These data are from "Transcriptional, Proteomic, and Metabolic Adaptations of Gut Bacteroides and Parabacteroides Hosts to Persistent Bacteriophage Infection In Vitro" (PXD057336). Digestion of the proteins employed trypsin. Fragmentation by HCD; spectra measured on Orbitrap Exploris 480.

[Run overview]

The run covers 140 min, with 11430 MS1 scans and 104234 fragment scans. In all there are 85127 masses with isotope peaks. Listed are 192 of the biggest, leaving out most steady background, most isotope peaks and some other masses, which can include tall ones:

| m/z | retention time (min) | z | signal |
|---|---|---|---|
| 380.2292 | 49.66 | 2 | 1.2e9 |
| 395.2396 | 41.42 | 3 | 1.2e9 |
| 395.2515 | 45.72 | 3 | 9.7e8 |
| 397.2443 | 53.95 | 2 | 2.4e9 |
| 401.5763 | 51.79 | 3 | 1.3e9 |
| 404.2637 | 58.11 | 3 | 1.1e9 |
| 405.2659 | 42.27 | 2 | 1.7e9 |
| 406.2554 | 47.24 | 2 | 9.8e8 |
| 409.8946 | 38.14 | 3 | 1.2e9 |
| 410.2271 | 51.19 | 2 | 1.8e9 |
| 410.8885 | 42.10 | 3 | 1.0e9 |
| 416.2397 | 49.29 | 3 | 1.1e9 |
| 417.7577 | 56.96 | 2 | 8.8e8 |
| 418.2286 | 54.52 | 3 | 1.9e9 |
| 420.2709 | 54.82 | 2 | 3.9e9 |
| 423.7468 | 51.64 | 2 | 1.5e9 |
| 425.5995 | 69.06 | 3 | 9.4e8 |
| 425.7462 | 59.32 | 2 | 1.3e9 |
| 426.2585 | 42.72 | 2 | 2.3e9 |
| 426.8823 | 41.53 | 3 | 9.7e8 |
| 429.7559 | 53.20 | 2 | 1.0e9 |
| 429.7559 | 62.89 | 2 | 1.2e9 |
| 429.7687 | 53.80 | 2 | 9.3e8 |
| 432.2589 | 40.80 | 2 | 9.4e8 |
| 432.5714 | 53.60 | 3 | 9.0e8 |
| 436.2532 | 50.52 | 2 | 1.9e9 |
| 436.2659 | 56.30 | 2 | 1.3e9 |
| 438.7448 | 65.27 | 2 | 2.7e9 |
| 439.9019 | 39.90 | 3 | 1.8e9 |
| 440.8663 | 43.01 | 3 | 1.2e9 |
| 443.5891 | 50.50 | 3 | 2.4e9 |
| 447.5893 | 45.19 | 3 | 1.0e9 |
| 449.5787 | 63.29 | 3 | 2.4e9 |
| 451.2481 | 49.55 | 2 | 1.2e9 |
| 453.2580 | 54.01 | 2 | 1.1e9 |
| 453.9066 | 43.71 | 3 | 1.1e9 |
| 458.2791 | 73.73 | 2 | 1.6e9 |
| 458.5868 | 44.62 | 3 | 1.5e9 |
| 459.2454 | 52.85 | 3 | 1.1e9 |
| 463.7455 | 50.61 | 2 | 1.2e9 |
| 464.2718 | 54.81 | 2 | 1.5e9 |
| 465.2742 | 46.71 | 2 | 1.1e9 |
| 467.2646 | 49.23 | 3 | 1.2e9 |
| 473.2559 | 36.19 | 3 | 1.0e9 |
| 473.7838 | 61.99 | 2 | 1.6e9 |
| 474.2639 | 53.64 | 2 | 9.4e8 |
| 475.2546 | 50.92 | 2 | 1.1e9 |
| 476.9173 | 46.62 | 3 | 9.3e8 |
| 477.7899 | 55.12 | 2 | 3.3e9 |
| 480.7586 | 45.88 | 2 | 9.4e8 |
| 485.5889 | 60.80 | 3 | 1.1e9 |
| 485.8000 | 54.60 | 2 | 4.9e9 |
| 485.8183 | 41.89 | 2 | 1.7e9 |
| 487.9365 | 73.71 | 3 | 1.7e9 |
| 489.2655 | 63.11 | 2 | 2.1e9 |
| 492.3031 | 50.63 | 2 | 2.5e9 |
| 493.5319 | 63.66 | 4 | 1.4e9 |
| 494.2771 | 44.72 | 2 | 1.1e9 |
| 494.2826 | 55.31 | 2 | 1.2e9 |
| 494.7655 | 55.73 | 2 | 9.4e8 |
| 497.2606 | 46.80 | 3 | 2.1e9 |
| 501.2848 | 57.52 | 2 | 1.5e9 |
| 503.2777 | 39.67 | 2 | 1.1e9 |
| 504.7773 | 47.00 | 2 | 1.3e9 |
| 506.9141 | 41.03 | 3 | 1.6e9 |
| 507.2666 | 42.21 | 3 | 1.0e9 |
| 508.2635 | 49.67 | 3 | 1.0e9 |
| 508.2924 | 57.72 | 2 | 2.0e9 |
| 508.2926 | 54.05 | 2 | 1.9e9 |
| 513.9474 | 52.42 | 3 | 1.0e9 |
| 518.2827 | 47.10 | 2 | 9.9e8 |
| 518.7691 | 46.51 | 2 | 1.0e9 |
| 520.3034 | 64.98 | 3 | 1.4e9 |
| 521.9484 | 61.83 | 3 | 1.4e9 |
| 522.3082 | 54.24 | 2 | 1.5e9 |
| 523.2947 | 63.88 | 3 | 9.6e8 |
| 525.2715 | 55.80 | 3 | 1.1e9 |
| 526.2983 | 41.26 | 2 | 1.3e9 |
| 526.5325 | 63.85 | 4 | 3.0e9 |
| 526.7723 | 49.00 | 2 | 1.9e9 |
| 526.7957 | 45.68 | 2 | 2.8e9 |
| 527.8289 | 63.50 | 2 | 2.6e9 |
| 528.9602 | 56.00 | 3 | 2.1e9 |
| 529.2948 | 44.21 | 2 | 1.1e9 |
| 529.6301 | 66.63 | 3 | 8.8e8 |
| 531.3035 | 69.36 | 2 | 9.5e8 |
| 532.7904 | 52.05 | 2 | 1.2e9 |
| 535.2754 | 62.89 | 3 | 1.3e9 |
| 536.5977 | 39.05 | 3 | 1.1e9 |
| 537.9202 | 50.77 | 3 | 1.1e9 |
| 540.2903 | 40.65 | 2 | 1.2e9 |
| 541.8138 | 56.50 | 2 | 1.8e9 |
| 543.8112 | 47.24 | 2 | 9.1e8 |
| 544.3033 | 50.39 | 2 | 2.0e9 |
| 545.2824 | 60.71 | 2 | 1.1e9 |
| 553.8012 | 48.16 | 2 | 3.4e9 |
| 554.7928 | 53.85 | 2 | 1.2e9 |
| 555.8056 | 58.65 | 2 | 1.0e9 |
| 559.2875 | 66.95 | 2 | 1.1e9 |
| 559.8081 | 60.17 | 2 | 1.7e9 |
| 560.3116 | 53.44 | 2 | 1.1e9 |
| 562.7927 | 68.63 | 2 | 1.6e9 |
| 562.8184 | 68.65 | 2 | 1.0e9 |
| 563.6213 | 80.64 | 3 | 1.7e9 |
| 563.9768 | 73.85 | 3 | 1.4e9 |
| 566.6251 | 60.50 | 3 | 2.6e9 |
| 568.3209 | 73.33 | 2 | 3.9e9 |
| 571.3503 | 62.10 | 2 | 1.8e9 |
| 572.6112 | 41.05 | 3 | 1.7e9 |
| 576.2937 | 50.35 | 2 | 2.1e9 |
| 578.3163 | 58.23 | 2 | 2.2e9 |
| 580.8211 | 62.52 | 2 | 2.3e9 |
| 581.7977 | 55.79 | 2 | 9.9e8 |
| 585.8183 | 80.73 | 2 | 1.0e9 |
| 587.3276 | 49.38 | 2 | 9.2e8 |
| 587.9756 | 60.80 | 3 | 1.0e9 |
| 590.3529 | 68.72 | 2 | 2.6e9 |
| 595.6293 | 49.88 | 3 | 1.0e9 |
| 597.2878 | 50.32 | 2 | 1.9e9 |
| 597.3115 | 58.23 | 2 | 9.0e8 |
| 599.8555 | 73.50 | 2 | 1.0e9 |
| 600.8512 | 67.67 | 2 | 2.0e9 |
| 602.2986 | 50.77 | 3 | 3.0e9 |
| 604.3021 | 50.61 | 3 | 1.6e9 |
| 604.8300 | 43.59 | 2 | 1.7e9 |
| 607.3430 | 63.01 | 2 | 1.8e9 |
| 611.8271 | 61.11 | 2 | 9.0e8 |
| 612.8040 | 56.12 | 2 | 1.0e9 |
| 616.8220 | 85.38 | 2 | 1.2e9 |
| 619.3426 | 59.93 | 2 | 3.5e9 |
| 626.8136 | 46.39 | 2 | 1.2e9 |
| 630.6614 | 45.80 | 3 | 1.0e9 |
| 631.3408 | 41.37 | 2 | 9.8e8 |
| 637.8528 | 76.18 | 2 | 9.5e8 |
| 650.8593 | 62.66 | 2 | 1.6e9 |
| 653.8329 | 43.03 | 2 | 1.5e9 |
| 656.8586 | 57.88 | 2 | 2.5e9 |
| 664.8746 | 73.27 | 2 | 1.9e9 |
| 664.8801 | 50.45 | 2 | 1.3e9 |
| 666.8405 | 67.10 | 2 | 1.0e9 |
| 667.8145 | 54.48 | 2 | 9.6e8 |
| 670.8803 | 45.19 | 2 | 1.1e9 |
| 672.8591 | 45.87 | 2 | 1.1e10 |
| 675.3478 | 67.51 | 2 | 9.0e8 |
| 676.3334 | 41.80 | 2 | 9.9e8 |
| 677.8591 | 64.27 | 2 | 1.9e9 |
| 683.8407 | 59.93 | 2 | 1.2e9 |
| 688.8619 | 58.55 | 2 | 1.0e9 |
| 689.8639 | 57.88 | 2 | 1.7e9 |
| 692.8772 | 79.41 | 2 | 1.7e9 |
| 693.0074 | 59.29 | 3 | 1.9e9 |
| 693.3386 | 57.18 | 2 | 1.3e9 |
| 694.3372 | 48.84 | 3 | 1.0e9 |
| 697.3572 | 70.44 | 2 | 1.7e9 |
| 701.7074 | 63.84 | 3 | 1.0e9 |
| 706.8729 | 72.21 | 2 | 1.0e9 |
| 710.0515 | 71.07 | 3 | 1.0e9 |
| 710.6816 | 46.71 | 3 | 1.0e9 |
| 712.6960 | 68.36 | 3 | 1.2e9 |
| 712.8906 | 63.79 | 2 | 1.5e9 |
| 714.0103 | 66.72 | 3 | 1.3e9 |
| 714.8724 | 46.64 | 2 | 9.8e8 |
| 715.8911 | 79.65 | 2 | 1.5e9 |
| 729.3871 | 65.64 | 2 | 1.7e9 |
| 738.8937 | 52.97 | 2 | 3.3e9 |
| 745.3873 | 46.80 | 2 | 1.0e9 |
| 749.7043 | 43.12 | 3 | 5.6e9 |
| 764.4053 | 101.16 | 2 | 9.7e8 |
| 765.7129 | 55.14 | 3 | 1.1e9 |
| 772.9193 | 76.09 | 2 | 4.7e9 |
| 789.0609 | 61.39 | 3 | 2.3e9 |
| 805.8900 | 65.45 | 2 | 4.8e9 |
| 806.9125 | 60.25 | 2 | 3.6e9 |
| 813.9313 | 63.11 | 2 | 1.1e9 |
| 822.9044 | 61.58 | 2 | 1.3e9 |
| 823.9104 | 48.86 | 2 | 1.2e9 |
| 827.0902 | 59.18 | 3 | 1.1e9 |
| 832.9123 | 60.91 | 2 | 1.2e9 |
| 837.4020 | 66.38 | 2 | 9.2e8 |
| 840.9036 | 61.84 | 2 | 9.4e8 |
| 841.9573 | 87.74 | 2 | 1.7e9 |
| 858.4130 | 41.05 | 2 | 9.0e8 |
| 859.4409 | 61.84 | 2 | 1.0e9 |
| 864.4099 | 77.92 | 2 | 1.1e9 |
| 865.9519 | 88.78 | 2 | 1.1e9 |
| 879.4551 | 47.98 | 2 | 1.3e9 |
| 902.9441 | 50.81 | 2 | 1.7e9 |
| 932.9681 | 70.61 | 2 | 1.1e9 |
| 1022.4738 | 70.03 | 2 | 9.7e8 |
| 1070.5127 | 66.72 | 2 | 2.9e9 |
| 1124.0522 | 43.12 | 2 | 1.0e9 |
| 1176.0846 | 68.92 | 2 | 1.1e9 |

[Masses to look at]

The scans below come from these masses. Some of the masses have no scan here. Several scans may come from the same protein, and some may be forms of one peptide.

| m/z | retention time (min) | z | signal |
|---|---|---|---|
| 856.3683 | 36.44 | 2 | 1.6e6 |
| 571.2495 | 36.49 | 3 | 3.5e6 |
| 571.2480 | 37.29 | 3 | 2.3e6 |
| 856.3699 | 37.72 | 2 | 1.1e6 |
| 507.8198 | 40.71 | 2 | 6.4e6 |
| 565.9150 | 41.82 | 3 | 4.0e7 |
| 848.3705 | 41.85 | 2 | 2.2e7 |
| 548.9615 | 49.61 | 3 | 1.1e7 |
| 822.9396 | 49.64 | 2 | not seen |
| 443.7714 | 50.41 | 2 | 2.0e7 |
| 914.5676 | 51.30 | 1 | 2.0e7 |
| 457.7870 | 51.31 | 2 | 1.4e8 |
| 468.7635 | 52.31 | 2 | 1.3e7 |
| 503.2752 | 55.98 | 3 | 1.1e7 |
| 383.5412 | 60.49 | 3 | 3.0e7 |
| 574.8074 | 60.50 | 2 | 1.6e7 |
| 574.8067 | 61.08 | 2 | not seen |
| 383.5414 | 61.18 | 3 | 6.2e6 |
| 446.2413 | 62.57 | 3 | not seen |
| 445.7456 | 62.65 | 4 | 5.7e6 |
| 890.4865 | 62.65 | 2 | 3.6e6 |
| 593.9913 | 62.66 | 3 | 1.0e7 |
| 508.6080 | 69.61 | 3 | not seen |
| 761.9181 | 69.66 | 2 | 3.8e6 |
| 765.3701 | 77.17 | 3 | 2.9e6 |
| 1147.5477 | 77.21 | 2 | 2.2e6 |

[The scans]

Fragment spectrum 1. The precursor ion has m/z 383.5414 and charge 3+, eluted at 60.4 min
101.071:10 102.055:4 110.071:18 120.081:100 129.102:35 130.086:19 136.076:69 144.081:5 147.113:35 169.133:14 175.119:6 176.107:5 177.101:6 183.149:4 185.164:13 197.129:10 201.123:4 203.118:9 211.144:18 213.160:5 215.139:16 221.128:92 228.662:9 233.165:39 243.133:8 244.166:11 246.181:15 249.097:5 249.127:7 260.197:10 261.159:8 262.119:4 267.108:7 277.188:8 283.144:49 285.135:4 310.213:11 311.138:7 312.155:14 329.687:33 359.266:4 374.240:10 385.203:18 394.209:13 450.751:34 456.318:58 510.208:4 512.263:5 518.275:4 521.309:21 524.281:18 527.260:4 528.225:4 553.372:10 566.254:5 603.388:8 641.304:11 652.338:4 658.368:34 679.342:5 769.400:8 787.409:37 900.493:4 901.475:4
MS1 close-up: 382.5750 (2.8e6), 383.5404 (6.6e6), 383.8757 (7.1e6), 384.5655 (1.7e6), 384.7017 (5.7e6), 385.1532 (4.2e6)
Sequence: TFIEHFNLK
Estimated confidence: 99%
From: Uncharacterized protein (GKD58_09135, A0A6I2NAT1, Parabacteroides distasonis)
Annotation:
imm(E): 102.06
imm(H): 110.07
imm(F): 120.08
y1-18: 129.10
y1-17: 130.09
y1: 147.11
int IE-28: 215.14
a2: 221.13
int IE: 243.13
int EH-18: 249.10
y2: 260.20
y4^2: 261.16
int FN: 262.12
int EH: 267.11
int HF: 285.14
y5^2: 329.69
y3: 374.24
y6-18^2: 385.20
y6^2: 394.21
y7^2: 450.75
int HFNL: 512.26
y4: 521.31
y8^2: 524.28
int FIEH: 527.26
y5: 658.37
y6-18: 769.40
y6: 787.41
y7: 900.49

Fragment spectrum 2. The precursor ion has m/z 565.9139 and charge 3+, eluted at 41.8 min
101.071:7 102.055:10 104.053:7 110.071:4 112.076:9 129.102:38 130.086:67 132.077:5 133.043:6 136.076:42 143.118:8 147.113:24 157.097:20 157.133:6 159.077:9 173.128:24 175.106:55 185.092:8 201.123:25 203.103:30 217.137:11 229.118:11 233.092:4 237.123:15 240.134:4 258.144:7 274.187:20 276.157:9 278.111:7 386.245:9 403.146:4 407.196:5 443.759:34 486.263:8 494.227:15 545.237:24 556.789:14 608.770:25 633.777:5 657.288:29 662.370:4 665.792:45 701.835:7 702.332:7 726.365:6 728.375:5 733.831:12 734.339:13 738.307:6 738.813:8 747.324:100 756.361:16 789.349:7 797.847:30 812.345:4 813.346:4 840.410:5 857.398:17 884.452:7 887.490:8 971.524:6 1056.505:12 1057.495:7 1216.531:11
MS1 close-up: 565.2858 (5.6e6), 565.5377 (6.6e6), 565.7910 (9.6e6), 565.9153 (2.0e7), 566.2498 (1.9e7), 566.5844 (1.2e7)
Sequence: TTYNC[Carbamidomethyl]GDKVYSMEK
Estimated confidence: 90%
From: Uncharacterized protein (GKD58_09135, A0A6I2NAT1, Parabacteroides distasonis)
Annotation:
imm(E): 102.06
imm(M): 104.05
y1-18: 129.10
y1-17: 130.09
imm(C(cam)): 133.04
imm(Y): 136.08
y1: 147.11
a2: 175.11
b2-18: 185.09
b2: 203.10
y2-18: 258.14
y2: 276.16
int YN: 278.11
y3: 407.20
y4: 494.23
y10^2: 608.77
y5: 657.29
y11^2: 665.79
y12-17^2: 738.81
y12^2: 747.32
y6: 756.36
y13^2: 797.85
y7: 884.45
y9: 1056.51
y10: 1216.53

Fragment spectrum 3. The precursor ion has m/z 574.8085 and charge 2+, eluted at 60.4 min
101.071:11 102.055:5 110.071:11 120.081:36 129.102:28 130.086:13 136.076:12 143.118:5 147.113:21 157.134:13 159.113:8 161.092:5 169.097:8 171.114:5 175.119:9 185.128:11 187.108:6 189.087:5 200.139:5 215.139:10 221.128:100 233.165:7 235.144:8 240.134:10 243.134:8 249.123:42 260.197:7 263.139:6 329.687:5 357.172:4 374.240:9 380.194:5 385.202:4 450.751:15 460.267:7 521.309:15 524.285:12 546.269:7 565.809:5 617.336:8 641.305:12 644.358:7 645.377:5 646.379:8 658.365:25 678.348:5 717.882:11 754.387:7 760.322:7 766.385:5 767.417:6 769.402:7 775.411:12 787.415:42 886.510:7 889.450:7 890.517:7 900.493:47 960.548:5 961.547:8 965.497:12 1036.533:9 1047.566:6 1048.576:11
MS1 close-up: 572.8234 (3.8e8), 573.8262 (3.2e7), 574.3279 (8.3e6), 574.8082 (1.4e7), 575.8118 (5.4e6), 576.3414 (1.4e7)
Same neutral mass as scan 1, in a different charge state and at about the same time. Shared peaks include that scan's y3, y4, y5, y5^2, y6, y7, y7^2 and y8^2.
Sequence: TFIEHFNLK
Estimated confidence: 99%
From: Uncharacterized protein (GKD58_09135, A0A6I2NAT1, Parabacteroides distasonis)
Annotation:
imm(E): 102.06
imm(H): 110.07
imm(F): 120.08
y1-18: 129.10
y1-17: 130.09
y1: 147.11
int IE-28: 215.14
a2: 221.13
int IE: 243.13
b2: 249.12
y2: 260.20
y5^2: 329.69
y3: 374.24
int IEH: 380.19
y6-18^2: 385.20
y7^2: 450.75
y4: 521.31
y8^2: 524.29
parent-18^2: 565.81
y5: 658.37
y6-18: 769.40
y6: 787.42
y7: 900.49
y8: 1047.57

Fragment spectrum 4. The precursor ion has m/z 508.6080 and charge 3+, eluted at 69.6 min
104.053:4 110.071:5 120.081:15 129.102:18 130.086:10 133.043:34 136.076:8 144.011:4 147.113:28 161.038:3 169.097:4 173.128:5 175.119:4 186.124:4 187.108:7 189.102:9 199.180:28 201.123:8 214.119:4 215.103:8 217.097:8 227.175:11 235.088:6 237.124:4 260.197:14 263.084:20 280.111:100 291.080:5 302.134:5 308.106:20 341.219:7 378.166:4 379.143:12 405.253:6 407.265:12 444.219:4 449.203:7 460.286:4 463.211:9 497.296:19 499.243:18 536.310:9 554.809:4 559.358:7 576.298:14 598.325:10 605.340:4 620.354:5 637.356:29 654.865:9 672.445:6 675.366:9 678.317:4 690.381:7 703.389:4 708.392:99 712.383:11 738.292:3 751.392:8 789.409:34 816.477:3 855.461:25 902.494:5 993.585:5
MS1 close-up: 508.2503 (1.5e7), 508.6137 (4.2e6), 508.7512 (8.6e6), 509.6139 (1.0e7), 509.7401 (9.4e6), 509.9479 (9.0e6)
Sequence: VDISDPSHIVAITR isolated at M+1
Estimated confidence: 90%
From: Glycosyl hydrolase-like 10 domain-containing protein (DWZ95_12595, A0A415N831, Bacteroides intestinalis)
Annotation:
imm(H): 110.07
y1: 175.12
y3-18^2: 186.12
a2: 187.11
b2: 215.10
y7^2: 405.25
y4: 460.29
y9^2: 497.30
y10^2: 554.81
y5: 559.36
y11^2: 598.33
y12^2: 654.87
y6: 672.45
y13^2: 712.38
y9: 993.59

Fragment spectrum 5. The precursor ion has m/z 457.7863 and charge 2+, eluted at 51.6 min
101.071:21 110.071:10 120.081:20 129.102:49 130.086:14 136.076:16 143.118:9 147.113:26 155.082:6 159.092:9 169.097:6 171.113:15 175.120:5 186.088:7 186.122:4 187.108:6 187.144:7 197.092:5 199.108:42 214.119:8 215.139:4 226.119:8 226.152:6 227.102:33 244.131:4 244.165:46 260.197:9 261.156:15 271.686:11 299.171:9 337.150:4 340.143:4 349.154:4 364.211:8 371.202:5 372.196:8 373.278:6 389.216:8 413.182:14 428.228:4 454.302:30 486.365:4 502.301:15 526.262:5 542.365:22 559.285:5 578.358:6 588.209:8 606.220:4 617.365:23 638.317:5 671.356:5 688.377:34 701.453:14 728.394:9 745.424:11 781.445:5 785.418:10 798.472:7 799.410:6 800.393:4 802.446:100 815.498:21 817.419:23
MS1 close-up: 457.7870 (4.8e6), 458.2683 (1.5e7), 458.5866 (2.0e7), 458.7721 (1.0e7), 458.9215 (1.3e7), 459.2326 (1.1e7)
Sequence: VNNTILLK
Estimated confidence: 90%
From: Uncharacterized protein (GKD58_09135, A0A6I2NAT1, Parabacteroides distasonis)
Annotation:
y1-18: 129.10
y1-17: 130.09
y1: 147.11
a2: 186.12
b2-17: 197.09
b2: 214.12
y2: 260.20
y3: 373.28
y4: 486.37
y6: 701.45
y7-17: 798.47
y7: 815.50
Likely interfering peptide: IGQYPLPK, charge 2, m/z 458.27; its peaks: b2 171.11, y2 244.17, b3 299.17, y4 454.30, b5 559.29, y5 617.37, y6 745.42, y7 802.45

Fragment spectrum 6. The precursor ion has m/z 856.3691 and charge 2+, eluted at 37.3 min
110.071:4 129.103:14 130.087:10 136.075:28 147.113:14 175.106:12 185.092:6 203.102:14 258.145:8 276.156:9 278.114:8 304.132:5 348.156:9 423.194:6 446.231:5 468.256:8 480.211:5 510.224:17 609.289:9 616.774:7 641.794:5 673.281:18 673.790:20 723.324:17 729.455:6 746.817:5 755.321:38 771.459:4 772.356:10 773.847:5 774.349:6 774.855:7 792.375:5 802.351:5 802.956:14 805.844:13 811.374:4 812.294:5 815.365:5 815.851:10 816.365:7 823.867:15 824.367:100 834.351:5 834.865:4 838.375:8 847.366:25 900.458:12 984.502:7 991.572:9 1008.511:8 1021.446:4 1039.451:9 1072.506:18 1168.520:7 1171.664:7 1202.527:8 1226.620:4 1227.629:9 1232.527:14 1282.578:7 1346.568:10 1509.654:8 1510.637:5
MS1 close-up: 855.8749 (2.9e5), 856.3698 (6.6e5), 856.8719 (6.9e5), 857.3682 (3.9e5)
Relative to scan 2, the neutral mass is about 16.00 Da heavier. Recurring here: scan 2's b2, y1 and y2. Moved by the same mass: scan 2's y3 to 423.19, y4 to 510.22, y5 to 673.28, y6 to 772.36, y7 to 900.46.
Sequence: TTYNC[Carbamidomethyl]GDKVYSM[Oxidation]EK
Estimated confidence: 99%
From: Uncharacterized protein (GKD58_09135, A0A6I2NAT1, Parabacteroides distasonis)
Annotation:
y1-18: 129.10
y1-17: 130.09
imm(Y): 136.08
y1: 147.11
a2: 175.11
b2-18: 185.09
b2: 203.10
y2-18: 258.15
y2: 276.16
int YN: 278.11
b3-18: 348.16
y3: 423.19
b4: 480.21
y4: 510.22
y5-64: 609.29
y10^2: 616.77
y11-64^2: 641.79
y5: 673.28
y11^2: 673.79
y12-64^2: 723.32
y12-17^2: 746.82
y12^2: 755.32
y6: 772.36
y13-64^2: 773.85
y13-64^2+i: 774.35
y13-64^2+2i: 774.86
y13^2: 805.84
b7: 812.29
parent-64^2: 824.37
parent-18^2: 847.37
y7: 900.46
b9-18: 1021.45
b9: 1039.45
y9: 1072.51
b10: 1202.53
y10: 1232.53
y11-64: 1282.58
y11: 1346.57
y12: 1509.65

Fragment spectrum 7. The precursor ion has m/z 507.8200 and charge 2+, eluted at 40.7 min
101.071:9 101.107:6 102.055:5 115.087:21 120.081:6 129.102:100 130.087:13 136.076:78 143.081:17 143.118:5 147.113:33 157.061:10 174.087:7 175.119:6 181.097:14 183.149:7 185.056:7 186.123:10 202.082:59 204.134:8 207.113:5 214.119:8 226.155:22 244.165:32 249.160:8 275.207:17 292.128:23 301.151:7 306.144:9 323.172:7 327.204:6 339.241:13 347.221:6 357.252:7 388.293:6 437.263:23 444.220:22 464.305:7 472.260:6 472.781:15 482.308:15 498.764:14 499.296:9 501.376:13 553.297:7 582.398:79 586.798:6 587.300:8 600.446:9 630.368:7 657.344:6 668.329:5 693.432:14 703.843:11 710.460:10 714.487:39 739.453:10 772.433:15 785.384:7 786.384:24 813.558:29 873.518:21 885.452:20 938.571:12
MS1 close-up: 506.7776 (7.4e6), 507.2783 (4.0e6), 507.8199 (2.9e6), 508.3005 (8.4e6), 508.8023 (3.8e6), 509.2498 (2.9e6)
Sequence: SNVNVLIKK
Estimated confidence: 99%
From: Glycosyl hydrolase-like 10 domain-containing protein (DWZ95_12595, A0A415N831, Bacteroides intestinalis)
Annotation:
imm(K): 101.11
y1-18: 129.10
y1-17: 130.09
y1: 147.11
a2: 174.09
b2-17: 185.06
b2: 202.08
y2: 275.21
b3: 301.15
int NVL: 327.20
y3: 388.29
y8^2: 464.31
y4: 501.38
y5: 600.45
y6: 714.49
y7: 813.56
Likely interfering peptide: AAYQPKLPK, charge 2, m/z 508.30; its peaks: b2 143.08, y2 244.17, b3 306.14, y3 357.25, y5 582.40, y6 710.46, b7 772.43, y7 873.52

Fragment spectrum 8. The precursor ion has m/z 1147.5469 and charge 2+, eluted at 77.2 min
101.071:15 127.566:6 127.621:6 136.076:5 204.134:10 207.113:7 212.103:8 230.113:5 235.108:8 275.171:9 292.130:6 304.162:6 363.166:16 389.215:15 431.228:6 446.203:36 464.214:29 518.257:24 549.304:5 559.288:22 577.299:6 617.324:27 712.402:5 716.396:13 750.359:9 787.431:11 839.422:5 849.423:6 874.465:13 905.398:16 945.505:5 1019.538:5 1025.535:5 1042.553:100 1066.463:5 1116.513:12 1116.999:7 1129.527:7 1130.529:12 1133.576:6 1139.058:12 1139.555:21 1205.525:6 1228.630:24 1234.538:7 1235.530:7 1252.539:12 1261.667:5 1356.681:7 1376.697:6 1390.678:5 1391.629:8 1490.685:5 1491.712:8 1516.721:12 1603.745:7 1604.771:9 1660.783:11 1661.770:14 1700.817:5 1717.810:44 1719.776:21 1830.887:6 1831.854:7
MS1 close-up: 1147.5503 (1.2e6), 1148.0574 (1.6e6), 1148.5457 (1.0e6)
Sequence: AYQTIGGSC[Carbamidomethyl]QWPASAVVENAGK
Estimated confidence: 99%
From: Glycosyl hydrolase-like 10 domain-containing protein (DWZ95_12595, A0A415N831, Bacteroides intestinalis)
Annotation:
imm(Q): 101.07
imm(Y): 136.08
y2: 204.13
a2: 207.11
int QT-18: 212.10
int QT: 230.11
b2: 235.11
y3: 275.17
int YQ: 292.13
b3: 363.17
y4: 389.22
b4-18: 446.20
b4: 464.21
y5: 518.26
a5: 549.30
b5-18: 559.29
b5: 577.30
y6: 617.32
y7: 716.40
y14-17^2: 750.36
y8: 787.43
y9: 874.47
y10: 945.51
y11-17: 1025.54
y11: 1042.55
b10: 1066.46
y12: 1228.63
b11-18: 1234.54
b11-18+i: 1235.53
b11: 1252.54
y13: 1356.68
y14: 1516.72
y15: 1603.75
y16: 1660.78
y17: 1717.81
y18: 1830.89

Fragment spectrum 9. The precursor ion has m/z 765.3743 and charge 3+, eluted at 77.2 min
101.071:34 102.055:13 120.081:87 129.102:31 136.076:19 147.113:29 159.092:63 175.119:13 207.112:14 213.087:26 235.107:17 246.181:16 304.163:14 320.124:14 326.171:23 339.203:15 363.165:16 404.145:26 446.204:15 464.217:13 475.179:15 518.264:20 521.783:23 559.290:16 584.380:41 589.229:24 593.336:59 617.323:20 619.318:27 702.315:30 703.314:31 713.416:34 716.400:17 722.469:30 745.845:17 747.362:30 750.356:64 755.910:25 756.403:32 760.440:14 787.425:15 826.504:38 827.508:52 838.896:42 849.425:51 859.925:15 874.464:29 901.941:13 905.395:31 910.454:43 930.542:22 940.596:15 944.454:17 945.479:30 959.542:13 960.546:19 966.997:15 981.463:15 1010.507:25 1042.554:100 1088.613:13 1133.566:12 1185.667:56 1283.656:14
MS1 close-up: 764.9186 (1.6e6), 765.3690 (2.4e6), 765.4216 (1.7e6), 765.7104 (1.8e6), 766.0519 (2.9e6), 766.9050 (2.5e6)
The same neutral mass as scan 8, at another charge and at about the same time. The peaks in common include that scan's b3, b4, y5, y6, y7, y8, y9 and y11.
Sequence: AYQTIGGSC[Carbamidomethyl]QWPASAVVENAGK
Estimated confidence: 90%
From: Glycosyl hydrolase-like 10 domain-containing protein (DWZ95_12595, A0A415N831, Bacteroides intestinalis)
Annotation:
imm(Q): 101.07
imm(E): 102.06
y1-18: 129.10
imm(Y): 136.08
y1: 147.11
imm(W): 159.09
a2: 207.11
b2: 235.11
b3: 363.17
b4-18: 446.20
b4: 464.22
int C[Carbamidomethyl]QW: 475.18
y5: 518.26
y11^2: 521.78
b5-18: 559.29
y6: 617.32
y7: 716.40
y14-17^2: 750.36
y8: 787.43
y9: 874.46
y11: 1042.55
Likely interfering peptide: ETLPSAGIISYLHK, charge 2, m/z 764.92; its peaks: y6 760.44, y8 930.54, y10 1088.61, y11 1185.67

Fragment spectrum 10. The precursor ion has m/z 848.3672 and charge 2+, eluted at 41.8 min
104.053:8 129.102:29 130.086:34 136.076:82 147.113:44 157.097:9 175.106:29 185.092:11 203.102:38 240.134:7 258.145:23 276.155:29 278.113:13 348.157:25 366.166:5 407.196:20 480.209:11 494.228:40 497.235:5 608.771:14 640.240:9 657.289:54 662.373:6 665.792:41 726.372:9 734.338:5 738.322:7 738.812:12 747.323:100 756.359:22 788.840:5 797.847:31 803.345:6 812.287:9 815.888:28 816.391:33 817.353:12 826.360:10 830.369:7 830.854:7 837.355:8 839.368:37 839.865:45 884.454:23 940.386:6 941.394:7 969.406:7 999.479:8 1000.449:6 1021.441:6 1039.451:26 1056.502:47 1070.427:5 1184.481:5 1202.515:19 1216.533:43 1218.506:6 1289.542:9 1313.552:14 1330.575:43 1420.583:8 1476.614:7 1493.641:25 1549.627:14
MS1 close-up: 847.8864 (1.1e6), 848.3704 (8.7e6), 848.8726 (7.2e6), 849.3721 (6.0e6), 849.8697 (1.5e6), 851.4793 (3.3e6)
Same neutral mass as scan 2, at another charge and at about the same time. Shared peaks include that scan's y6, y7, y9, y10, y10^2, y11^2, y12^2 and y13^2.
Sequence: TTYNC[Carbamidomethyl]GDKVYSMEK
Estimated confidence: 90%
From: Uncharacterized protein (GKD58_09135, A0A6I2NAT1, Parabacteroides distasonis)
Annotation:
imm(M): 104.05
y1-18: 129.10
y1-17: 130.09
imm(Y): 136.08
y1: 147.11
a2: 175.11
b2-18: 185.09
b2: 203.10
y2-18: 258.15
y2: 276.16
int YN: 278.11
b3-18: 348.16
b3: 366.17
y3: 407.20
b4: 480.21
y4: 494.23
y10^2: 608.77
b5: 640.24
y5: 657.29
y11^2: 665.79
y12-18^2: 738.32
y12-17^2: 738.81
y12^2: 747.32
y6: 756.36
y13-18^2: 788.84
y13^2: 797.85
b7: 812.29
parent-18^2: 839.37
parent-17^2: 839.87
y7: 884.45
b8: 940.39
b8+i: 941.39
y8: 999.48
b9-18: 1021.44
b9: 1039.45
y9: 1056.50
b10: 1202.52
y10: 1216.53
b11: 1289.54
y11-17: 1313.55
y11: 1330.58
b12: 1420.58
y12-17: 1476.61
y12: 1493.64
b13: 1549.63

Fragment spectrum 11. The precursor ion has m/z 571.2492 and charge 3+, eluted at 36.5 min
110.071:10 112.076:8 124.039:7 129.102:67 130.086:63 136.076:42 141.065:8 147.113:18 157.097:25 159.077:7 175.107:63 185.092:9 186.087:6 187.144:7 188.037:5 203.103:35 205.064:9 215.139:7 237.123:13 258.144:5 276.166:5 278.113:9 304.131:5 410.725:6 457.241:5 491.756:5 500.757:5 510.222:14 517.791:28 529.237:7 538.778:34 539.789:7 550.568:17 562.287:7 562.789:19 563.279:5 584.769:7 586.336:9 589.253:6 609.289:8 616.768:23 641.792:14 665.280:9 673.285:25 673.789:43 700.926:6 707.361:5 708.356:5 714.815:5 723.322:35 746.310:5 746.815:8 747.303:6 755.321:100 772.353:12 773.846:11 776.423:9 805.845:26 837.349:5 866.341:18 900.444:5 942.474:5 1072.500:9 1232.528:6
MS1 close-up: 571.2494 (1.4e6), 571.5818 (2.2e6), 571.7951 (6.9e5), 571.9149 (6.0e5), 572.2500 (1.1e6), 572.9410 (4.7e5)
Same neutral mass as scan 6, at another charge. Recurring here: that scan's y6, y7, y9, y10, y10^2, y11^2, y12^2 and y13^2.
Sequence: TTYNC[Carbamidomethyl]GDKVYSM[Oxidation]EK
Estimated confidence: 99%
From: Uncharacterized protein (GKD58_09135, A0A6I2NAT1, Parabacteroides distasonis)
Annotation:
y1-18: 129.10
y1-17: 130.09
imm(Y): 136.08
y1: 147.11
a2: 175.11
b2-18: 185.09
b2: 203.10
y2-18: 258.14
int YN: 278.11
y4: 510.22
y10-64^2: 584.77
y5-64: 609.29
y10^2: 616.77
y11-64^2: 641.79
y11-17^2: 665.28
y5: 673.29
y11^2: 673.79
y6-64: 708.36
y12-64^2: 723.32
y12-18^2: 746.31
y12-17^2: 746.82
y12^2: 755.32
y6: 772.35
y13-64^2: 773.85
y13^2: 805.85
y7: 900.44
y9: 1072.50
y10: 1232.53

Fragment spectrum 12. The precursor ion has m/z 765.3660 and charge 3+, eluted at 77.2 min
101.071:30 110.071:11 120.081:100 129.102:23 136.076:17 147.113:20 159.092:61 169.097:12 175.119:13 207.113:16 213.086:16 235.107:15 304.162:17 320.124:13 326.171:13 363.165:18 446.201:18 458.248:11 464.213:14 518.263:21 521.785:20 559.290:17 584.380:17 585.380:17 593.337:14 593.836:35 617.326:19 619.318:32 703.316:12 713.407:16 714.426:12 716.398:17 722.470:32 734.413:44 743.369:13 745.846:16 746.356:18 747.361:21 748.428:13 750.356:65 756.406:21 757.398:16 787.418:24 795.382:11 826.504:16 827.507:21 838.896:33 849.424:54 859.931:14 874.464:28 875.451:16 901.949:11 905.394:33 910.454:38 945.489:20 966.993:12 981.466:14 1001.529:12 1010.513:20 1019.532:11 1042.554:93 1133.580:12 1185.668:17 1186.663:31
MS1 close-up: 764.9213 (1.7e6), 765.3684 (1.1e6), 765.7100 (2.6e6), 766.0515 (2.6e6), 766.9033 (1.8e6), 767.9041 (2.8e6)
The same neutral mass as scan 8, in a different charge state and at about the same time. Recurring here: that scan's b4, y5, y6, y7, y8, y9, y10 and y11.
Sequence: AYQTIGGSC[Carbamidomethyl]QWPASAVVENAGK
Estimated confidence: 99%
From: Glycosyl hydrolase-like 10 domain-containing protein (DWZ95_12595, A0A415N831, Bacteroides intestinalis)
Annotation:
imm(Q): 101.07
y1-18: 129.10
imm(Y): 136.08
y1: 147.11
imm(W): 159.09
a2: 207.11
b2: 235.11
b3: 363.17
b4-18: 446.20
b4: 464.21
y5: 518.26
y11^2: 521.79
b5-18: 559.29
y6: 617.33
y7: 716.40
y14-17^2: 750.36
y8: 787.42
y9: 874.46
y10: 945.49
y11: 1042.55
Likely interfering peptide: GAFSLTNLDDKNGLVMTQNTR, charge 3, m/z 765.72; its peaks: y1 175.12, y5 619.32, y7 849.42, y9 1019.53, y10 1133.58

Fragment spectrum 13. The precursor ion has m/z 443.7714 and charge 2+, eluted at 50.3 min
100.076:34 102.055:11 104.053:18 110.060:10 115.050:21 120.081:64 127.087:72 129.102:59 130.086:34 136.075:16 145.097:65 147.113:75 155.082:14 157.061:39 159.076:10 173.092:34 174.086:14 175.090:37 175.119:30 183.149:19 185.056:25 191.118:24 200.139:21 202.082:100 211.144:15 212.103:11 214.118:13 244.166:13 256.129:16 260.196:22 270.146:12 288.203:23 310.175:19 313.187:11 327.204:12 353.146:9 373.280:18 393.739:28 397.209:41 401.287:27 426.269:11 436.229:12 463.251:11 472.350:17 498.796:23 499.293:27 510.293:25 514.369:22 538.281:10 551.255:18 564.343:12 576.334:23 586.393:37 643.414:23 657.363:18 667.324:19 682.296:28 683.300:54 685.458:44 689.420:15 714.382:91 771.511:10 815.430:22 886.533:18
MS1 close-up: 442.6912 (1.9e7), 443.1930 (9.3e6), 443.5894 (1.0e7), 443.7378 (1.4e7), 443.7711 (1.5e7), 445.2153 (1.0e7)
Relative to scan 7, the neutral mass is about 128.10 Da lighter. The peaks in common include that scan's b2 and y1. Moved by the same mass: scan 7's y3 to 260.20 (y2 here), y4 to 373.28 (y3 here), y5 to 472.35 (y4 here), y6 to 586.39 (y5 here), y7 to 685.46 (y6 here).
Sequence: SNVNVLIK
Estimated confidence: 99%
From: Glycosyl hydrolase-like 10 domain-containing protein (DWZ95_12595, A0A415N831, Bacteroides intestinalis)
Annotation:
y1-18: 129.10
y1-17: 130.09
y1: 147.11
a2: 174.09
b2-17: 185.06
b2: 202.08
y2: 260.20
int VNV: 313.19
int NVL: 327.20
y3: 373.28
int VNVL: 426.27
y4: 472.35
y5: 586.39
y6: 685.46
Likely interfering peptide: SNIQDKELILR, charge 3, m/z 443.59; its peaks: y1 175.12, y2 288.20, y3 401.29, y4 514.37, y5 643.41, y6 771.51, y7 886.53

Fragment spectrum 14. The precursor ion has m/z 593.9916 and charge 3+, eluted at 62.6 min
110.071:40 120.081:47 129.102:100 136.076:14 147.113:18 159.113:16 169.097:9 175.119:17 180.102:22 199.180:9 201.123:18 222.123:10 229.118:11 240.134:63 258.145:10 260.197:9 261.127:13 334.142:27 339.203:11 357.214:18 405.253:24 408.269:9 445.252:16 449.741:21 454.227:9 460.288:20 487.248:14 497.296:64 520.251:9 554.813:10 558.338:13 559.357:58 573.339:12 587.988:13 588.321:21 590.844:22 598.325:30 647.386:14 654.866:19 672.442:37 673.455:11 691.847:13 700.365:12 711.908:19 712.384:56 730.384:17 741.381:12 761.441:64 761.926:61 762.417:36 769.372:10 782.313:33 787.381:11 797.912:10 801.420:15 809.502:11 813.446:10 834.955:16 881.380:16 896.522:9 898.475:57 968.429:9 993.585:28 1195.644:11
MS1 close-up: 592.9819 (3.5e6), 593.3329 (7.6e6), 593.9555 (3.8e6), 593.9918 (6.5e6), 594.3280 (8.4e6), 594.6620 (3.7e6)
Sequence: EKVDISDPSHIVAITR
Estimated confidence: 99%
From: Glycosyl hydrolase-like 10 domain-containing protein (DWZ95_12595, A0A415N831, Bacteroides intestinalis)
Annotation:
imm(H): 110.07
y1: 175.12
int IS: 201.12
int DI: 229.12
b2-18: 240.13
b2: 258.15
b3-18: 339.20
b3: 357.21
y7^2: 405.25
b4-18: 454.23
y4: 460.29
y9^2: 497.30
y10^2: 554.81
y5: 559.36
parent-18^3: 587.99
parent-17^3: 588.32
y11^2: 598.33
y12^2: 654.87
y6: 672.44
y13^2: 712.38
b7-18: 769.37
b7: 787.38
y7: 809.50
y9: 993.59
y11: 1195.64
Likely interfering peptide: HLGPDM[Oxidation]DVPAGDIGVGGR, charge 3, m/z 593.62; its peaks: y5 445.25, b5 520.25, y6 558.34, y8 730.38, b7 782.31, y9 801.42, b8 881.38, y10 898.48

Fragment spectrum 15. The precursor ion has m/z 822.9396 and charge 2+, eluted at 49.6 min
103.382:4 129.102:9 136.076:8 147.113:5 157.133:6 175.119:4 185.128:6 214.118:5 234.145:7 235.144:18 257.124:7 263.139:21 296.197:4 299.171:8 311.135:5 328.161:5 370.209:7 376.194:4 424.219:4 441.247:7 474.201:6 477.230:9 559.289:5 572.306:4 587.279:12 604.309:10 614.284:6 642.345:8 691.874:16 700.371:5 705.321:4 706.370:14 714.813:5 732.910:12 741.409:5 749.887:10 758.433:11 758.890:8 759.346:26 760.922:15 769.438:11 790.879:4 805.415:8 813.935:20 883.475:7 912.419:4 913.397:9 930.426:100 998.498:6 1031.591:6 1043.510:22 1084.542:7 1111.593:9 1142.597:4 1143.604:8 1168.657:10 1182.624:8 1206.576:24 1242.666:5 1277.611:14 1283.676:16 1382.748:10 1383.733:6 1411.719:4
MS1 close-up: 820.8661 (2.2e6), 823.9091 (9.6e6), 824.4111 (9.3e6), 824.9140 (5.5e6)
Sequence: YVVTALDRLHNESK
Estimated confidence: 90%
Competing matches: YVVTALDRIHNESK, probability 10%
These differ only by I and L, which have the same mass.
From: Glycosyl hydrolase-like 10 domain-containing protein (DWZ95_12595, A0A415N831, Bacteroides intestinalis)
Annotation, assuming the first:
y1-18: 129.10
imm(Y): 136.08
y1: 147.11
y2: 234.15
a2: 235.14
b2: 263.14
y4: 477.23
y5: 614.28
y11^2: 642.35
y12^2: 691.87
b12^2: 706.37
y13^2: 741.41
b13^2: 749.89
parent-18^2: 813.94
y7: 883.48
y8: 998.50
b9: 1031.59
y9: 1111.59
b10: 1168.66
y10: 1182.62
y11: 1283.68
y12: 1382.75
a12: 1383.73
b12: 1411.72
Likely interfering peptide: LANAAYIPQNDNTNK, charge 2, m/z 823.91; its peaks: b2 185.13, b3 299.17, b4 370.21, b5 441.25, b6 604.31, y6 705.32, y8 930.43, y9 1043.51, y10 1206.58, y11 1277.61

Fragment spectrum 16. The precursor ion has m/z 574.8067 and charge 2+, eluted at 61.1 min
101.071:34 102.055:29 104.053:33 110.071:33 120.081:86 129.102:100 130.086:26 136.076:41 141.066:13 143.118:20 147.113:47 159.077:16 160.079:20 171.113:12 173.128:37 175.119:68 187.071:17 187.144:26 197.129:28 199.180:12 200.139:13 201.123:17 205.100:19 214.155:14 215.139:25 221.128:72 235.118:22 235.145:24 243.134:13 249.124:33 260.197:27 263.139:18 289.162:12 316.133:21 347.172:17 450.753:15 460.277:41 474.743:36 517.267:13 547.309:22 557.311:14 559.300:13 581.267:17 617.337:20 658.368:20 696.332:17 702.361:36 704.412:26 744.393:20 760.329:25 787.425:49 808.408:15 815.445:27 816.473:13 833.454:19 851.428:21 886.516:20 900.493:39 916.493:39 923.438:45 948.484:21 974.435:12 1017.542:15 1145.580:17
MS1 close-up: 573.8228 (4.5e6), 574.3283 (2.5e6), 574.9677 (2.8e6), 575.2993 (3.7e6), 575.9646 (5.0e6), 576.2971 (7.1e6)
Same neutral mass as scan 1, at another charge. Recurring here: that scan's y1, y2, y5, y7 and y7^2.
Sequence: TFIEHFNLK
Estimated confidence: 99%
From: Uncharacterized protein (GKD58_09135, A0A6I2NAT1, Parabacteroides distasonis)
Annotation:
imm(E): 102.06
imm(H): 110.07
imm(F): 120.08
y1-18: 129.10
y1-17: 130.09
y1: 147.11
a2: 221.13
b2: 249.12
y2: 260.20
y7^2: 450.75
y5: 658.37
y7: 900.49
Likely interfering peptide: MTTLEPVAMR, charge 2, m/z 574.80; its peaks: y1 175.12, y6 702.36, y7 815.45, y8 916.49, y9 1017.54

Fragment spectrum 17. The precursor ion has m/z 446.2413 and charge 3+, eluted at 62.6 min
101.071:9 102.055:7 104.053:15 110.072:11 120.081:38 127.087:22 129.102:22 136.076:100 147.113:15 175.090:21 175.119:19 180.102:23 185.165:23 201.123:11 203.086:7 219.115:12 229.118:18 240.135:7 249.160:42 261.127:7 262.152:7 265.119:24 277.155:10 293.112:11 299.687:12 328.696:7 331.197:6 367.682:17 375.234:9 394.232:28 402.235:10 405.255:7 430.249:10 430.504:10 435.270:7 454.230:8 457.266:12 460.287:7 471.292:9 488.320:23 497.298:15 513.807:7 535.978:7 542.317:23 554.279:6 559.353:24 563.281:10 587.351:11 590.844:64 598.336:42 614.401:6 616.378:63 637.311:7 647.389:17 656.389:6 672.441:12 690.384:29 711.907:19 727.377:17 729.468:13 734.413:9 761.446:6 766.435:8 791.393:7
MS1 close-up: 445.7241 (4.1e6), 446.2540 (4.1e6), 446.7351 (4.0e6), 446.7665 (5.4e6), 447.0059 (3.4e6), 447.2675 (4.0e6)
Sequence: LDDPSHIVAITR
Estimated confidence: 90%
From: a variant or close relative of Glycosyl hydrolase-like 10 domain-containing protein (DWZ95_12595, A0A415N831, Bacteroides intestinalis)
Annotation:
imm(H): 110.07
y1: 175.12
a2: 201.12
b2: 229.12
y7^2: 405.26
y4: 460.29
y9^2: 497.30
y5: 559.35
y6: 672.44

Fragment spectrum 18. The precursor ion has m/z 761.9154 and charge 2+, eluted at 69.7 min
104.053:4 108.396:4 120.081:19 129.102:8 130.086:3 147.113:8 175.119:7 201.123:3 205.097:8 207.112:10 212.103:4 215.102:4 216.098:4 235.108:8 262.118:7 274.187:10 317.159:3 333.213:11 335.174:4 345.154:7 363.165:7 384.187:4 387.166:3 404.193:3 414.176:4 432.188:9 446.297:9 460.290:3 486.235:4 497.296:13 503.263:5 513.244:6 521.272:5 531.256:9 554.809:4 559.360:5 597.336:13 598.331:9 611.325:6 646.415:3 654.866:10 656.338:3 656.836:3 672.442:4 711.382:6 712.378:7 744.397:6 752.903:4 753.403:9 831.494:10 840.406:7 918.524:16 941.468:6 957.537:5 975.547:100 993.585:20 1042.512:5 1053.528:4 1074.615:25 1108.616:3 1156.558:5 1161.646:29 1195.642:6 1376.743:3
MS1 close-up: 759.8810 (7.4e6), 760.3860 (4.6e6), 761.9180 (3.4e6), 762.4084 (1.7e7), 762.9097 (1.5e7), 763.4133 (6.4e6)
Against scan 14, the neutral mass is about 257.14 Da lighter. The peaks in common include scan 14's y6, y9, y9^2, y10^2, y11, y11^2, y12^2 and y13^2.
Sequence: VDISDPSHIVAITR
Estimated confidence: 99%
From: Glycosyl hydrolase-like 10 domain-containing protein (DWZ95_12595, A0A415N831, Bacteroides intestinalis)
Annotation:
y1: 175.12
b2: 215.10
y4: 460.29
y9^2: 497.30
y10^2: 554.81
y5: 559.36
y11^2: 598.33
y12^2: 654.87
y6: 672.44
y13^2: 712.38
parent-18^2: 752.90
parent-17^2: 753.40
y9: 993.59
y10: 1108.62
y11: 1195.64
Likely interfering peptide: FGGTSVGSANSILSVK, charge 2, m/z 762.41; its peaks: y1 147.11, b2 205.10, b3 262.12, y3 333.21, b4 363.17, y4 446.30, y6 646.42, y8 831.49, y9 918.52, y10 975.55, y11 1074.62, y12 1161.65, y15 1376.74

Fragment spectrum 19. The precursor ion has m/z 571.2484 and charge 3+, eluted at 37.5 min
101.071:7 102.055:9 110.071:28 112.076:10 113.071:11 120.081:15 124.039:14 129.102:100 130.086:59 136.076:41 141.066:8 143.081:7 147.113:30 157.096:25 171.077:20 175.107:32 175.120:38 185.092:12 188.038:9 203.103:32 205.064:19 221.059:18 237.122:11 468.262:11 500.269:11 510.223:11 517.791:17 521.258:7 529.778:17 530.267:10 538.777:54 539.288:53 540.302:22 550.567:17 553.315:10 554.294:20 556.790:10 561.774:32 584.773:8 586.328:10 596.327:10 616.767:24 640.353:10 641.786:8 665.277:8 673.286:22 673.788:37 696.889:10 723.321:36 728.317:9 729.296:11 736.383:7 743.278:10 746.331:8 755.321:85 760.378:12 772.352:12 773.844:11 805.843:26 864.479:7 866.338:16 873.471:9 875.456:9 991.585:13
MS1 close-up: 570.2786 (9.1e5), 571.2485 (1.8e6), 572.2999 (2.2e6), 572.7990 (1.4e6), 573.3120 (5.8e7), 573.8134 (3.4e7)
Same neutral mass as scan 6, in a different charge state and at about the same time. The peaks in common include that scan's y1, y4, y5, y6, y10^2, y11^2, y12^2 and y13^2.
Sequence: TTYNC[Carbamidomethyl]GDKVYSM[Oxidation]EK
Estimated confidence: 99%
From: Uncharacterized protein (GKD58_09135, A0A6I2NAT1, Parabacteroides distasonis)
Annotation:
imm(E): 102.06
y1-18: 129.10
y1-17: 130.09
imm(Y): 136.08
y1: 147.11
a2: 175.11
b2-18: 185.09
b2: 203.10
y4: 510.22
y10^2: 616.77
y11-64^2: 641.79
y11-17^2: 665.28
y5: 673.29
y11^2: 673.79
y12-64^2: 723.32
y12^2: 755.32
y6: 772.35
y13-64^2: 773.84
y13^2: 805.84

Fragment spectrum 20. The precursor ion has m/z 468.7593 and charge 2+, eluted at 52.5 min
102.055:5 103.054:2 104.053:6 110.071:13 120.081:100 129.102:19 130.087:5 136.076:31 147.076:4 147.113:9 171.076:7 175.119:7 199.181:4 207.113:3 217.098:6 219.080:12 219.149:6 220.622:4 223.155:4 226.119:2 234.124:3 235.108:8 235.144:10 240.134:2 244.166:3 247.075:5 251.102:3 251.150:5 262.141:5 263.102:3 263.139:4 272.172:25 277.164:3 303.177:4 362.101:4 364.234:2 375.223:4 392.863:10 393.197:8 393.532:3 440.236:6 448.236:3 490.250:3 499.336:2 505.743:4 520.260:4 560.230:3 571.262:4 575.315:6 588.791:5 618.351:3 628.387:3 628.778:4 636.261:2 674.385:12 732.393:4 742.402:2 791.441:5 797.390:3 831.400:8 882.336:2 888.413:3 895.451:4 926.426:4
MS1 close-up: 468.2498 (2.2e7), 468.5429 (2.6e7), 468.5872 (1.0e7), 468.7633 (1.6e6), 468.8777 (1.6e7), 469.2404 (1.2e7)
Compared with scan 15, the neutral mass is about 708.36 Da lighter. The peaks in common include scan 15's b2. Moved by the same mass: scan 15's y7 to 175.12 (y1 here), y11 to 575.32 (y5 here), y12 to 674.39 (y6 here).
Sequence: YVVTALDR
Estimated confidence: 90%
From: Glycosyl hydrolase-like 10 domain-containing protein (DWZ95_12595, A0A415N831, Bacteroides intestinalis)
Annotation:
imm(Y): 136.08
y1: 175.12
a2: 235.14
b2: 263.14
y5: 575.32
y6: 674.39
Likely interfering peptide: FDMDYNKDIDK, charge 3, m/z 468.54; its peaks: y1 147.11, y2 262.14, b2 263.10, y3 375.22, y4 490.25, y6 732.39, y7 895.45

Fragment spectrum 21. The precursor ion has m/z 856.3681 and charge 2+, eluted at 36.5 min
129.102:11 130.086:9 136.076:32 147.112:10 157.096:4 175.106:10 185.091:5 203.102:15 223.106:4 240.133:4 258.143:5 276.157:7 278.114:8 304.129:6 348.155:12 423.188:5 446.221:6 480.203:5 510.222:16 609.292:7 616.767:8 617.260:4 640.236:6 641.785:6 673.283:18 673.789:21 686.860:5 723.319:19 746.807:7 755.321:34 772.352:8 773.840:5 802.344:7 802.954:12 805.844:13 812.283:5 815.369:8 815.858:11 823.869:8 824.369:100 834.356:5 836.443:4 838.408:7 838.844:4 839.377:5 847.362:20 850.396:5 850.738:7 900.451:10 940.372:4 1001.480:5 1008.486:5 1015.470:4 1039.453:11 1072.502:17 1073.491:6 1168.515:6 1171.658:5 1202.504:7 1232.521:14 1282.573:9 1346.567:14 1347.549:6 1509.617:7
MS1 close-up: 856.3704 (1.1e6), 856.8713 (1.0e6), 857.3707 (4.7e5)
Same neutral mass as scan 19, in a different charge state. The peaks in common include that scan's y1, y4, y5, y6, y10^2, y11^2, y12^2 and y13^2.
Sequence: TTYNC[Carbamidomethyl]GDKVYSM[Oxidation]EK
Estimated confidence: 99%
From: Uncharacterized protein (GKD58_09135, A0A6I2NAT1, Parabacteroides distasonis)
Annotation:
y1-18: 129.10
y1-17: 130.09
imm(Y): 136.08
y1: 147.11
a2: 175.11
b2-18: 185.09
b2: 203.10
y2-18: 258.14
y2: 276.16
int YN: 278.11
b3-18: 348.16
y3: 423.19
y4-64: 446.22
b4: 480.20
y4: 510.22
y10^2: 616.77
b5: 640.24
y11-64^2: 641.79
y5: 673.28
y11^2: 673.79
y12-64^2: 723.32
y12-17^2: 746.81
y12^2: 755.32
y6: 772.35
y13-64^2: 773.84
y13^2: 805.84
b7: 812.28
parent-64^2: 824.37
parent-18^2: 847.36
y7: 900.45
b8: 940.37
y8: 1015.47
b9: 1039.45
y9: 1072.50
b10: 1202.50
y10: 1232.52
y11-64: 1282.57
y11: 1346.57
y12: 1509.62

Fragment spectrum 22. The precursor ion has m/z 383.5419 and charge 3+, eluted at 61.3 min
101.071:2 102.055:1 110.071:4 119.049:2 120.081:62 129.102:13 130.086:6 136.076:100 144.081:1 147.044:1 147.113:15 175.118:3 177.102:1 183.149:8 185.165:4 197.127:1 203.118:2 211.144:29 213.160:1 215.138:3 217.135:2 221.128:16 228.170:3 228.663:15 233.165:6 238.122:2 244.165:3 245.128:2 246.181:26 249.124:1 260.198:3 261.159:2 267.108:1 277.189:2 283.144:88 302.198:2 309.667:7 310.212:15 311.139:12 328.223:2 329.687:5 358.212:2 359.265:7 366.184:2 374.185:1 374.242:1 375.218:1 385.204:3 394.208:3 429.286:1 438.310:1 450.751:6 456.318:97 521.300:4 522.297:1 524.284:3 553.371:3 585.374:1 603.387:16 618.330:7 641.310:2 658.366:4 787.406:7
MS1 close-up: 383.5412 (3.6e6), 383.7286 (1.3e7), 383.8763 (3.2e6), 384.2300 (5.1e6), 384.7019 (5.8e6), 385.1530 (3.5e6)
Same neutral mass as scan 3, in a different charge state. Recurring here: scan 3's y2, y3, y4, y5, y5^2, y6, y7^2 and y8^2.
Sequence: TFIEHFNLK
Estimated confidence: 99%
From: Uncharacterized protein (GKD58_09135, A0A6I2NAT1, Parabacteroides distasonis)
Annotation:
imm(E): 102.06
imm(H): 110.07
imm(F): 120.08
y1-18: 129.10
y1-17: 130.09
y1: 147.11
a2: 221.13
b2: 249.12
y2: 260.20
y4^2: 261.16
y5^2: 329.69
y3: 374.24
y6-18^2: 385.20
y6^2: 394.21
y7^2: 450.75
y4: 521.30
y8^2: 524.28
y5: 658.37
y6: 787.41

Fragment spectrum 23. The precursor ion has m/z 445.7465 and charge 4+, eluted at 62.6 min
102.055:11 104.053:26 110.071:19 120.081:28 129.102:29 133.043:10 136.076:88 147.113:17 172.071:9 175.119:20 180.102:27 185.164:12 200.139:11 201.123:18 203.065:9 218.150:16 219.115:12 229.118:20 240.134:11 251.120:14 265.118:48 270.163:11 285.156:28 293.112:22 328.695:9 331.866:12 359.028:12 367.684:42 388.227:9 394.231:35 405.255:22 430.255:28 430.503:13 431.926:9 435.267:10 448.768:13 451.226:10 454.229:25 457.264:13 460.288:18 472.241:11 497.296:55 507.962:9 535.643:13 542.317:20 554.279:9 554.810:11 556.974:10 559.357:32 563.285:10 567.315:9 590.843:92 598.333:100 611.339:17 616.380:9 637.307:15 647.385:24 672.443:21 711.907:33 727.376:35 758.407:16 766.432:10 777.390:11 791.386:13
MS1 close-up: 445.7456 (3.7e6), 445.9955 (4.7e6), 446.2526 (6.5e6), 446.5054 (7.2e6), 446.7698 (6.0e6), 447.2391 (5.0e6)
Same neutral mass as scan 14, at another charge and at about the same time. Shared peaks include scan 14's y1, y4, y5, y6, y7^2, y9^2, y10^2 and y11^2.
Sequence: EKVDISDPSHIVAITR
Estimated confidence: 99%
From: Glycosyl hydrolase-like 10 domain-containing protein (DWZ95_12595, A0A415N831, Bacteroides intestinalis)
Annotation:
a1: 102.06
imm(H): 110.07
y1: 175.12
b2-18: 240.13
y9^3: 331.87
y7^2: 405.26
y8^2: 448.77
b4-18: 454.23
y4: 460.29
b4: 472.24
y9^2: 497.30
y10^2: 554.81
y5: 559.36
b5-18: 567.32
y11^2: 598.33
y6: 672.44

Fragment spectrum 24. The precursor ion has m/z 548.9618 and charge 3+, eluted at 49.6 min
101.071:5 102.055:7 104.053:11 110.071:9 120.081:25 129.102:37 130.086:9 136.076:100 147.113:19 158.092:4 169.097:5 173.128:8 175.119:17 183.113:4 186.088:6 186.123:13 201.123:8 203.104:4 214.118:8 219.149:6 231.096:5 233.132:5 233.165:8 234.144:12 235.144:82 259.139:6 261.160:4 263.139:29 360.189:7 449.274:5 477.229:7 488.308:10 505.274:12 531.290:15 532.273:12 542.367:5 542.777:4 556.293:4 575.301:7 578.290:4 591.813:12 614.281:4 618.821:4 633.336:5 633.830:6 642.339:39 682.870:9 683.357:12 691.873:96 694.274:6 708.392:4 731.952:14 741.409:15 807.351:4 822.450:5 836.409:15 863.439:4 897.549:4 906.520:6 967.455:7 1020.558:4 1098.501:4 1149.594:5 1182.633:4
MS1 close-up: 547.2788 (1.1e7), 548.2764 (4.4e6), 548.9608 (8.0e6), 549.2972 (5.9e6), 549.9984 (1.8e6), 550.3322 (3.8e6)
Same neutral mass as scan 15, in a different charge state and at about the same time. The peaks in common include scan 15's y1, y2, y4, y5, y10, y11^2, y12^2 and y13^2.
Sequence: YVVTALDRLHNESK
Estimated confidence: 90%
Competing matches: YVVTALDRIHNESK, probability 10%
These differ only by I and L, which have the same mass.
From: Glycosyl hydrolase-like 10 domain-containing protein (DWZ95_12595, A0A415N831, Bacteroides intestinalis)
Annotation, assuming the first:
imm(E): 102.06
imm(H): 110.07
y1-18: 129.10
y1-17: 130.09
imm(Y): 136.08
y1: 147.11
int VT-28: 173.13
int VT-18: 183.11
int VT: 201.12
y2: 234.14
a2: 235.14
b2: 263.14
y4: 477.23
y9^2: 556.29
y10^2: 591.81
y5: 614.28
b11-17^2: 633.34
y11-17^2: 633.83
y11^2: 642.34
y12-18^2: 682.87
y12-17^2: 683.36
y12^2: 691.87
y13^2: 741.41
y10: 1182.63

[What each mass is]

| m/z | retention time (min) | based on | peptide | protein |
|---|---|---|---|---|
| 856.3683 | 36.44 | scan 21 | TTYNC[Carbamidomethyl]GDKVYSM[Oxidation]EK | Uncharacterized protein (A0A6I2NAT1) |
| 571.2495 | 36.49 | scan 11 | TTYNC[Carbamidomethyl]GDKVYSM[Oxidation]EK | Uncharacterized protein (A0A6I2NAT1) |
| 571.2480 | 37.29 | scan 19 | TTYNC[Carbamidomethyl]GDKVYSM[Oxidation]EK | Uncharacterized protein (A0A6I2NAT1) |
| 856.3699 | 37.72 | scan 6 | TTYNC[Carbamidomethyl]GDKVYSM[Oxidation]EK | Uncharacterized protein (A0A6I2NAT1) |
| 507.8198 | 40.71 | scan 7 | SNVNVLIKK | Glycosyl hydrolase-like 10 domain-containing protein (A0A415N831) |
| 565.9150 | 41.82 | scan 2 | TTYNC[Carbamidomethyl]GDKVYSMEK | Uncharacterized protein (A0A6I2NAT1) |
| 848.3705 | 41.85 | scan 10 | TTYNC[Carbamidomethyl]GDKVYSMEK | Uncharacterized protein (A0A6I2NAT1) |
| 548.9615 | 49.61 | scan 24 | YVVTALDRLHNESK | Glycosyl hydrolase-like 10 domain-containing protein (A0A415N831) |
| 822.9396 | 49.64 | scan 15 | YVVTALDRLHNESK | Glycosyl hydrolase-like 10 domain-containing protein (A0A415N831) |
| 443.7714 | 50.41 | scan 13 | SNVNVLIK | Glycosyl hydrolase-like 10 domain-containing protein (A0A415N831) |
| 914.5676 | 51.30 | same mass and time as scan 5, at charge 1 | VNNTILLK | Uncharacterized protein (A0A6I2NAT1) |
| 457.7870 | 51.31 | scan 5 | VNNTILLK | Uncharacterized protein (A0A6I2NAT1) |
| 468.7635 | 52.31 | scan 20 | YVVTALDR | Glycosyl hydrolase-like 10 domain-containing protein (A0A415N831) |
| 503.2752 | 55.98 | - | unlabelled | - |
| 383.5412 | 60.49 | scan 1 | TFIEHFNLK | Uncharacterized protein (A0A6I2NAT1) |
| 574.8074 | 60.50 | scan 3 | TFIEHFNLK | Uncharacterized protein (A0A6I2NAT1) |
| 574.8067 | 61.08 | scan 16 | TFIEHFNLK | Uncharacterized protein (A0A6I2NAT1) |
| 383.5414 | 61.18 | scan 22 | TFIEHFNLK | Uncharacterized protein (A0A6I2NAT1) |
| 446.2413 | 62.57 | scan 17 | LDDPSHIVAITR | a variant or close relative of Glycosyl hydrolase-like 10 domain-containing protein (A0A415N831) |
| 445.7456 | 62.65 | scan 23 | EKVDISDPSHIVAITR | Glycosyl hydrolase-like 10 domain-containing protein (A0A415N831) |
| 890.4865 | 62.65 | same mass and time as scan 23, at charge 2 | EKVDISDPSHIVAITR | Glycosyl hydrolase-like 10 domain-containing protein (A0A415N831) |
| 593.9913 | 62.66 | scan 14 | EKVDISDPSHIVAITR | Glycosyl hydrolase-like 10 domain-containing protein (A0A415N831) |
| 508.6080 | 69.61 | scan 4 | VDISDPSHIVAITR isolated at M+1 | Glycosyl hydrolase-like 10 domain-containing protein (A0A415N831) |
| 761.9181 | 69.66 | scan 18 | VDISDPSHIVAITR | Glycosyl hydrolase-like 10 domain-containing protein (A0A415N831) |
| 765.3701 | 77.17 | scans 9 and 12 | AYQTIGGSC[Carbamidomethyl]QWPASAVVENAGK | Glycosyl hydrolase-like 10 domain-containing protein (A0A415N831) |
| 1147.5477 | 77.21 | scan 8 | AYQTIGGSC[Carbamidomethyl]QWPASAVVENAGK | Glycosyl hydrolase-like 10 domain-containing protein (A0A415N831) |

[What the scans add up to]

- Scans 1, 2, 3, 5, 6, 10, 11, 16, 19, 21 and 22: 3 peptides of Uncharacterized protein (GKD58_09135, A0A6I2NAT1, Parabacteroides distasonis). These scans cover residues 54-75 and 109-117 of its 167 residues.
- Scans 4, 7, 8, 9, 12, 13, 14, 15, 17, 18, 20, 23 and 24: 8 peptides of Glycosyl hydrolase-like 10 domain-containing protein (DWZ95_12595, A0A415N831, Bacteroides intestinalis) or of its close relatives.